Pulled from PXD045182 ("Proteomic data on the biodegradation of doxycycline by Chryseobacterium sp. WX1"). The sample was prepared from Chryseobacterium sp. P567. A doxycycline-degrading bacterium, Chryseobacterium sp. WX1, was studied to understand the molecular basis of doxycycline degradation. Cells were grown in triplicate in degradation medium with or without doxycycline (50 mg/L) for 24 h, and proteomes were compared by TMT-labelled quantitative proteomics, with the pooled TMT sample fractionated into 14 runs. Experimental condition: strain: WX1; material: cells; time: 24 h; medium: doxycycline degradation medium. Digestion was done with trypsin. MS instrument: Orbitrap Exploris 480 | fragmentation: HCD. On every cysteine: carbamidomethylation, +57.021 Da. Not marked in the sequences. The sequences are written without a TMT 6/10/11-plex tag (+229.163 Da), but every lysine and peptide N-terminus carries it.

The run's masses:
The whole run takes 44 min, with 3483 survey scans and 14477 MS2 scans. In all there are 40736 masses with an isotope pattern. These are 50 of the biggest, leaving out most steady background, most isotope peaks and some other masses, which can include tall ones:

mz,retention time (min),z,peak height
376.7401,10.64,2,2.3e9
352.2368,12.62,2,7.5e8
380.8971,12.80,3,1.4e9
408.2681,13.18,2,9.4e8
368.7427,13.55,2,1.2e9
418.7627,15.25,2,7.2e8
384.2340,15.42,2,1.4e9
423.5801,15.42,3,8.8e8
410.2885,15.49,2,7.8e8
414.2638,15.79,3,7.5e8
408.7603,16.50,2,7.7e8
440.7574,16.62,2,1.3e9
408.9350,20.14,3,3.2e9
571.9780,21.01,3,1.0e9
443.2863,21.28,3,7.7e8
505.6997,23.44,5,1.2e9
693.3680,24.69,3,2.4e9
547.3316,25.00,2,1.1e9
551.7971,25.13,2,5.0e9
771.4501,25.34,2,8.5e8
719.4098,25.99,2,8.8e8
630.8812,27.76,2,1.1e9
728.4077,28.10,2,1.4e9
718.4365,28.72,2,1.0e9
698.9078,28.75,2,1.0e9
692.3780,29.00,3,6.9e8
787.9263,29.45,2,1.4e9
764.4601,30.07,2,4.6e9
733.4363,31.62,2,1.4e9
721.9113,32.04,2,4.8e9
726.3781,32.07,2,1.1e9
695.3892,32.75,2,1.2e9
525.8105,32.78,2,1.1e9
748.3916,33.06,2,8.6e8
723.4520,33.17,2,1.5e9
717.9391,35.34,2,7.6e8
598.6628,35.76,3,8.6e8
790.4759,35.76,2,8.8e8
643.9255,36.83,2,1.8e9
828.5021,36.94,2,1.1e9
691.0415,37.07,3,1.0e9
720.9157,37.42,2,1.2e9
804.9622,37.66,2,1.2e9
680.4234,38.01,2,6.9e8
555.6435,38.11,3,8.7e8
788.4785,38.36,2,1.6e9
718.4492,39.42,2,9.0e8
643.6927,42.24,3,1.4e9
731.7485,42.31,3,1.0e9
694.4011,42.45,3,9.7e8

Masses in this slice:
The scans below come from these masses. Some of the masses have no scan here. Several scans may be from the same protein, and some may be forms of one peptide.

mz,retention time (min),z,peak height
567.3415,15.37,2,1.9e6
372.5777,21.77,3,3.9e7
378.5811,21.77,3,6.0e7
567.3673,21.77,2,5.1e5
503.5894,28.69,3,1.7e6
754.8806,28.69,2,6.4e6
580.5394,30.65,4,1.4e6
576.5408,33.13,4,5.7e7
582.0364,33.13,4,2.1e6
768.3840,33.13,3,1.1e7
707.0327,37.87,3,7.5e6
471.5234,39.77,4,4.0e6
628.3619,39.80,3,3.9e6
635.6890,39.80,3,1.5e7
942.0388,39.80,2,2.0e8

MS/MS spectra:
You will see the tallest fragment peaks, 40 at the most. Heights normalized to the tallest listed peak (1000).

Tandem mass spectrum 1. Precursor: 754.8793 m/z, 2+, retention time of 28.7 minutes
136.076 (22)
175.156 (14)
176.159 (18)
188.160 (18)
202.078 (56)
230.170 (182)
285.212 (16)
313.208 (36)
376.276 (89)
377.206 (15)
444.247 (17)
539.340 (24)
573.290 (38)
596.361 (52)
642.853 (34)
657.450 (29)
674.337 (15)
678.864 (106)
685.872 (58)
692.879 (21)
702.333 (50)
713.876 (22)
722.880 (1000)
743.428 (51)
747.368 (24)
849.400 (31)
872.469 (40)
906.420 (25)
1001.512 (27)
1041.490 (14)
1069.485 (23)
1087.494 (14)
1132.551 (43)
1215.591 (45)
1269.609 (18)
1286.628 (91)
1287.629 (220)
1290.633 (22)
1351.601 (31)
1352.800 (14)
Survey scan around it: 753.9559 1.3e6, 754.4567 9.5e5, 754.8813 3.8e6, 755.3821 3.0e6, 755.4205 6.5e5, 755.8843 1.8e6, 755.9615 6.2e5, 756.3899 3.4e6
Suggested sequence: M(ox)MEEFGYK 0.90
Protein: Large ribosomal subunit protein uL5 (rplE, A0A411DNG2, Chryseobacterium indologenes)
Peak assignments:
imm Y 136.076
whole tag 230.170
y1 376.276
b1 377.206
b2-CH4SO 444.247
y2 539.340
b3-CH4SO 573.290
y3 596.361
b4-CH4SO 702.333
precursor-CH4SO++ 722.880
y4 743.428
b5-CH4SO 849.400
y5 872.469
b6-CH4SO 906.420
y6 1001.512
b7-CH4SO 1069.485
y7 1132.551

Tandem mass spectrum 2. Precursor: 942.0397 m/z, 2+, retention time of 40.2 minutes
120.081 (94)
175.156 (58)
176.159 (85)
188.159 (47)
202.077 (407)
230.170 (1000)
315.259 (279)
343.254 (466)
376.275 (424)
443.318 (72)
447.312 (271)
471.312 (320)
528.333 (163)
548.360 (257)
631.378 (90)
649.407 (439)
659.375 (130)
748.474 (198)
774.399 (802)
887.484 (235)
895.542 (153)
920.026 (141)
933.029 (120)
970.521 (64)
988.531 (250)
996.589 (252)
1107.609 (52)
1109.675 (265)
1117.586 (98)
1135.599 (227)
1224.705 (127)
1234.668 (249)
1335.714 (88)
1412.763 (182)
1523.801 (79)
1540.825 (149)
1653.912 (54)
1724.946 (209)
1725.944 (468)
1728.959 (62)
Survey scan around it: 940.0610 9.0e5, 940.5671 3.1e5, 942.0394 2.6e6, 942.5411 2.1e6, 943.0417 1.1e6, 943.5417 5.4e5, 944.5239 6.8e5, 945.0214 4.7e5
Suggested sequence: IQGMDITFVTTAK 0.99
Protein: Large ribosomal subunit protein uL5 (rplE, A0A411DNG2, Chryseobacterium indologenes)
Peak assignments:
imm F 120.081
whole tag 230.170
a1 315.259
b1 343.254
y1 376.275
a2 443.318
y2 447.312
b2 471.312
b3 528.333
y3 548.360
a4 631.378
y4 649.407
b4 659.375
y5 748.474
b5 774.399
b6 887.484
y6 895.542
precursor-H2O++ 933.029
b7-H2O 970.521
b7 988.531
y7 996.589
a8 1107.609
y8 1109.675
b8-H2O 1117.586
b8 1135.599
y9 1224.705
b9 1234.668
b10 1335.714
y11 1412.763
y12-NH3 1523.801
y12 1540.825

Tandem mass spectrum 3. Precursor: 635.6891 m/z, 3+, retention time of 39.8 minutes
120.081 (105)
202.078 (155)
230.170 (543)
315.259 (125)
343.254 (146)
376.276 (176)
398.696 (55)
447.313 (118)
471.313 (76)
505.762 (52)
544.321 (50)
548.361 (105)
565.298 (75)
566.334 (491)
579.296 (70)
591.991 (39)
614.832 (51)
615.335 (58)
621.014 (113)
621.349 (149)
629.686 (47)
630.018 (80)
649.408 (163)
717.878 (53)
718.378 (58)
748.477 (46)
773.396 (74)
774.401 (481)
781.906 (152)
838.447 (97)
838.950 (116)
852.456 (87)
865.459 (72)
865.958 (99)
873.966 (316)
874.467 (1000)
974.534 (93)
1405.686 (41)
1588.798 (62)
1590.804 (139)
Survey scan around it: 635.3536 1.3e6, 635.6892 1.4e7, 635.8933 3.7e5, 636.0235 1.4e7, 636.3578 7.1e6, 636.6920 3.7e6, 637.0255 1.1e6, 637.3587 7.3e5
Suggested sequence: no peptide assigned

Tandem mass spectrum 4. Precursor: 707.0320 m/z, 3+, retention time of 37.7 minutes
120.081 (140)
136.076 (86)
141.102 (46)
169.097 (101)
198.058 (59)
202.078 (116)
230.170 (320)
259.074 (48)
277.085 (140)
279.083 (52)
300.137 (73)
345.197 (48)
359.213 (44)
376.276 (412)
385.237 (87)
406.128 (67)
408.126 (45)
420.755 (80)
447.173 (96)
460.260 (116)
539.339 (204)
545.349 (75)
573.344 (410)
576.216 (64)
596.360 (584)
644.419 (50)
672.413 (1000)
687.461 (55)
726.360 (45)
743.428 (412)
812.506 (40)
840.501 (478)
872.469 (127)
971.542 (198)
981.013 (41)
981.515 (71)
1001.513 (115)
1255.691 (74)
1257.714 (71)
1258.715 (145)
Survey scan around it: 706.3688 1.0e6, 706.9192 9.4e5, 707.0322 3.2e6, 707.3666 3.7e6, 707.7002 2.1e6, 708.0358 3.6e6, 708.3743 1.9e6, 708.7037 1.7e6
Relative to scan 1, the neutral mass is about 610.33 Da heavier. Recurring here: that scan's y1, y2, y3, y4, y5 and y6.
Suggested sequence: ETIVPAMM(ox)EEFGYK 0.98
Protein: Large ribosomal subunit protein uL5 (rplE, A0A411DNG2, Chryseobacterium indologenes)
Peak assignments:
imm F 120.081
imm Y 136.076
int. PA-CO 141.102
int. PA 169.097
whole tag 230.170
int. M(ox)E-H2O 259.074
int. M(ox)E 277.085
int. MM(ox) 279.083
int. PAM 300.137
b1 359.213
y1 376.276
int. M(ox)EE 406.128
int. MM(ox)E 408.126
int. PAMM(ox) 447.173
b2 460.260
y2 539.339
a3 545.349
b3 573.344
int. PAMM(ox)E 576.216
y3 596.360
a4 644.419
b4 672.413
y4 743.428
a6 812.506
b6 840.501
y5 872.469
b7 971.542
y6 1001.513

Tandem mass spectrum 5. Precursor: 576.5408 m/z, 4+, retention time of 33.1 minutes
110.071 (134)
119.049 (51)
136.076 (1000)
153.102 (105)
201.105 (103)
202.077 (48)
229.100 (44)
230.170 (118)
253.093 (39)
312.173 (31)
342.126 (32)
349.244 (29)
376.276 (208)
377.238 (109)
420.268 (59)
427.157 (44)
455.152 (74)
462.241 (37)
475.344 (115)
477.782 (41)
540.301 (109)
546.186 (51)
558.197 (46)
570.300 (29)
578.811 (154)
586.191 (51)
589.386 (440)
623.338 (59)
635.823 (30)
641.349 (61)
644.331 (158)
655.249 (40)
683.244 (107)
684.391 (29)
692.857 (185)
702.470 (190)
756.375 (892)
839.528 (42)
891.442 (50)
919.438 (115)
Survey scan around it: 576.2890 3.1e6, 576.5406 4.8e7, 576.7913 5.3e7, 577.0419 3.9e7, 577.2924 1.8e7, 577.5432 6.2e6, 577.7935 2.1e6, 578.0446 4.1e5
Suggested sequence: FYTDYPMSDDHINVK 0.99
Protein: Exonuclease domain-containing protein (EG352_19355, A0AAD0Z3X7, Chryseobacterium indologenes)
Peak assignments:
imm H 110.071
imm Y 136.076
int. PM-CO 201.105
int. PM 229.100
whole tag 230.170
int. DH 253.093
a1 349.244
y1 376.276
b1 377.238
y5++ 420.268
int. SDDH 455.152
y10+++ 462.241
y2 475.344
y6++ 477.782
b2 540.301
int. PMSDD 546.186
y8-NH3++ 570.300
y8++ 578.811
y3 589.386
b3-H2O 623.338
y9-NH3++ 635.823
b3 641.349
y9++ 644.331
int. PMSDDH 683.244
y10++ 692.857
y4 702.470
b4 756.375
y5 839.528
a5 891.442
b5 919.438

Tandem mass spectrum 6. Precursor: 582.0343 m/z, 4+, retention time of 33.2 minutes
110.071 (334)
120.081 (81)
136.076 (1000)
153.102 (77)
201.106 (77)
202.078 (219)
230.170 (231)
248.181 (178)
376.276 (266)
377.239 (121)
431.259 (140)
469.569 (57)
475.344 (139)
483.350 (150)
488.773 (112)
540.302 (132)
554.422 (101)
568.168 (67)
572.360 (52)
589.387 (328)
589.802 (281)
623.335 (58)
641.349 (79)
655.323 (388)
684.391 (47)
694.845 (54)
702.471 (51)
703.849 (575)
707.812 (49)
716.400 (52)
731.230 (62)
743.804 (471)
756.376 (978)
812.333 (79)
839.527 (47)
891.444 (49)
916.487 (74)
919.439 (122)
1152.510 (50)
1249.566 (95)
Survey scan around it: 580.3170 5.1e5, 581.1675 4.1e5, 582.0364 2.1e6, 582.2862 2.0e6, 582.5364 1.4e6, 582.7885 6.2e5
Compared with scan 5, this peptide measures about 21.97 Da heavier. Shared peaks include scan 5's b3, b4, b5, y1, y2, y3, y4 and y5. Shifted by that mass, divided by the ion's charge: scan 5's y6++ to 488.773, y8++ to 589.802, y9++ to 655.323, y10++ to 703.849, y10+++ to 469.569.
Suggested sequence: FYTDYPMSDDHINVK, carrying a sodium ion in place of a proton (+21.982 Da) at an undetermined site 0.90
Protein: Exonuclease domain-containing protein (EG352_19355, A0AAD0Z3X7, Chryseobacterium indologenes)
Peak assignments:
imm H 110.071
imm F 120.081
imm Y 136.076
whole tag 230.170
y1 376.276
b1 377.239
y10+++ 469.569
y2 475.344
y6++ 488.773
b2 540.302
int. PMSDD(na) 568.168
y3-NH3 572.360
y3 589.387
y8++ 589.802
b3-H2O 623.335
b3 641.349
y9++ 655.323
y10-H2O++ 694.845
y4 702.471
y10++ 703.849
b4 756.376
b11++ 812.333
y5 839.527
a5 891.444
b5 919.439

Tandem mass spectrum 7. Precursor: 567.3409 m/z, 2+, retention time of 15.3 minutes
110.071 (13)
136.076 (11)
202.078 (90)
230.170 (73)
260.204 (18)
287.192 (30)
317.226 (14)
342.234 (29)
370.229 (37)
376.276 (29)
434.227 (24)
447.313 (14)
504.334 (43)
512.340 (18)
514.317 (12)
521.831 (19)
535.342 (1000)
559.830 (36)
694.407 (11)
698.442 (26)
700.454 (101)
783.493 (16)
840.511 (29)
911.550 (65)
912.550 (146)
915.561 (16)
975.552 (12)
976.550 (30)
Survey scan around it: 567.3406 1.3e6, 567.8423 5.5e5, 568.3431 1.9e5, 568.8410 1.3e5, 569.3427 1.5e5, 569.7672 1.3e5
Suggested sequence: GM(ox)PVGAK 0.90
Protein: Large ribosomal subunit protein uL5 (rplE, A0A411DNG2, Chryseobacterium indologenes)
Peak assignments:
whole tag 230.170
b1 287.192
b2-CH4SO 370.229
y1 376.276
b2 434.227
y2 447.313
y3 504.334
precursor-CH4SO++ 535.342
b6-CH4SO 694.407
y5 700.454
y6-CH4SO 783.493

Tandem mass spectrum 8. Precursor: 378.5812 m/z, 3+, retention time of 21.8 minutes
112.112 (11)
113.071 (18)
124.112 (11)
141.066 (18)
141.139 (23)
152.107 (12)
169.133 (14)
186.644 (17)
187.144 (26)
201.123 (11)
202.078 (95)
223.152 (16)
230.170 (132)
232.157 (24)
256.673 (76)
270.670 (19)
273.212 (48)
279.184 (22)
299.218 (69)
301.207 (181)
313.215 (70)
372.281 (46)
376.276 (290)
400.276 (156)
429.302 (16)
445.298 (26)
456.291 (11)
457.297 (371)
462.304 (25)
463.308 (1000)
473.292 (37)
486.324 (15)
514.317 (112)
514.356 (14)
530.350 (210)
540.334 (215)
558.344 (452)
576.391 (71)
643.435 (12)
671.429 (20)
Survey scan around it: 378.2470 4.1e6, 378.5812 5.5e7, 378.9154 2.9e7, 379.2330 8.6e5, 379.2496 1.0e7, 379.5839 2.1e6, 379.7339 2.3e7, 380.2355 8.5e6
Suggested sequence: AVGTISK 0.90
Protein: Large ribosomal subunit protein uL5 (rplE, A0A411DNG2, Chryseobacterium indologenes)
Peak assignments:
int. IS 201.123
y2-H2O++ 223.152
whole tag 230.170
y2++ 232.157
a1 273.212
b1 301.207
a2 372.281
y1 376.276
b2 400.276
a3 429.302
y2-H2O 445.298
b3 457.297
y2 463.308
a4 530.350
b4-H2O 540.334
b4 558.344
y3 576.391
a5 643.435
b5 671.429

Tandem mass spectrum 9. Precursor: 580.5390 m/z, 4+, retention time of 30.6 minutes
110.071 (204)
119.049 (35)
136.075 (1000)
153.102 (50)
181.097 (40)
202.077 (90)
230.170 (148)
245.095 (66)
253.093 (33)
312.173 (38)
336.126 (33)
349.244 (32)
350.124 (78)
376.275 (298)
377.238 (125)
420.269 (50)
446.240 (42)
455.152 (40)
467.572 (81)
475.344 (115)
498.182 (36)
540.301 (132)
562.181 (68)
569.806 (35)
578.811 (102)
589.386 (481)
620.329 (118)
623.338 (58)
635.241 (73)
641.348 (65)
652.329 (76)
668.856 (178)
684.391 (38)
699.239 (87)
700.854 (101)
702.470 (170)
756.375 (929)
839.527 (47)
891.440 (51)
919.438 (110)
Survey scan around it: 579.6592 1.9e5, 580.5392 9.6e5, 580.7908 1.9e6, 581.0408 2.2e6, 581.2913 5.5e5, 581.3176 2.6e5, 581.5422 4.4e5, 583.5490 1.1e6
Against scan 5, this peptide measures about 15.99 Da heavier. Recurring here: that scan's b5, y1, y2, y3, y4, y5, y5++ and y8++. Shifted by that mass, divided by the ion's charge: that scan's y9++ to 652.329, y10++ to 700.854, y10+++ to 467.572.
Suggested sequence: FYTDYPM(ox)SDDHINVK 0.99
Protein: Exonuclease domain-containing protein (EG352_19355, A0AAD0Z3X7, Chryseobacterium indologenes)
Peak assignments:
imm H 110.071
imm Y 136.075
whole tag 230.170
int. PM(ox) 245.095
int. DH 253.093
a1 349.244
y1 376.275
b1 377.238
y5++ 420.269
int. SDDH 455.152
y10+++ 467.572
y2 475.344
b2 540.301
int. PM(ox)SDD 562.181
y8-H2O++ 569.806
y8++ 578.811
y3 589.386
y9-CH4SO++ 620.329
b3-H2O 623.338
b3 641.348
y9++ 652.329
y10-CH4SO++ 668.856
int. PM(ox)SDDH 699.239
y10++ 700.854
y4 702.470
b4 756.375
y5 839.527
a5 891.440
b5 919.438

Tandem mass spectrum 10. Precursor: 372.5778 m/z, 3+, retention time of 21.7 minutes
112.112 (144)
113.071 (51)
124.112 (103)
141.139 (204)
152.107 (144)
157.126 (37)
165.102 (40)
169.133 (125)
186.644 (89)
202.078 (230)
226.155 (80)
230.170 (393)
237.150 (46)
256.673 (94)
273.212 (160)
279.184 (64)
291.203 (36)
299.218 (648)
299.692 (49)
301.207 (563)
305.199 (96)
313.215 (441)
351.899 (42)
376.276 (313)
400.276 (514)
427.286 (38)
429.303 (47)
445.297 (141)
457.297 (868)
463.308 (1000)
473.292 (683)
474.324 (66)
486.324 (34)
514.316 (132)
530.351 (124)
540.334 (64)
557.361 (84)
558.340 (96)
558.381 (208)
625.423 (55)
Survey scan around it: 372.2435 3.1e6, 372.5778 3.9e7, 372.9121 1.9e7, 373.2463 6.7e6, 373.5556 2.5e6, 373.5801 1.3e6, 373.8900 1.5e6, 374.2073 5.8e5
Suggested sequence: AVGTIS(-h2o)K 0.45; AVGT(-h2o)ISK 0.25
Protein: Large ribosomal subunit protein uL5 (rplE, A0A411DNG2, Chryseobacterium indologenes), if the peptide is right
Peak assignments, taking the likeliest candidate:
whole tag 230.170
a1 273.212
b1 301.207
y1 376.276
b2 400.276
y2-H2O 427.286
a3 429.303
y2 445.297
b3 457.297
a4 530.351
b4-H2O 540.334
b4 558.340
y3 558.381

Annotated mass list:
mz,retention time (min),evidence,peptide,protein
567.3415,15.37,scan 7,GM(ox)PVGAK,rplE
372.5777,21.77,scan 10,AVGTIS(-h2o)K (only a guess),"rplE, if the peptide is right"
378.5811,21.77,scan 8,AVGTISK,rplE
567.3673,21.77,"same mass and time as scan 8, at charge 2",AVGTISK,rplE
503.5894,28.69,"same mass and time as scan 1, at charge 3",M(ox)MEEFGYK,rplE
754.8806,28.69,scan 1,M(ox)MEEFGYK,rplE
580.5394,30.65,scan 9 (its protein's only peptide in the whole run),FYTDYPM(ox)SDDHINVK,Exonuclease domain-containing protein (A0AAD0Z3X7) (rests on one peptide)
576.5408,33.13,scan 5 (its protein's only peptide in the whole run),FYTDYPMSDDHINVK,Exonuclease domain-containing protein (A0AAD0Z3X7) (rests on one peptide)
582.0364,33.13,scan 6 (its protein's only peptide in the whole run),FYTDYPMSDDHINVK + a sodium ion in place of a proton (+21.982 Da) (site open),Exonuclease domain-containing protein (A0AAD0Z3X7) (rests on one peptide)
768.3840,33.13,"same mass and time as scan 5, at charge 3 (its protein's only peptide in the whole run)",FYTDYPMSDDHINVK,Exonuclease domain-containing protein (A0AAD0Z3X7) (rests on one peptide)
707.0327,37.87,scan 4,ETIVPAMM(ox)EEFGYK,rplE
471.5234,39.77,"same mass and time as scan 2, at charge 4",IQGMDITFVTTAK,rplE
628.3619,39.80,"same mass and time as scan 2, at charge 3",IQGMDITFVTTAK,rplE
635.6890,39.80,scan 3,unlabelled,-
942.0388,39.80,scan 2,IQGMDITFVTTAK,rplE

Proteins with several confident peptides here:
- Scans 1, 2, 4, 7 and 8: 5 peptides of Large ribosomal subunit protein uL5 (rplE, A0A411DNG2, Chryseobacterium indologenes). These scans cover residues 13-26, 68-74, 85-91 and 152-164 of its 183 residues. Scan 10 may belong here too.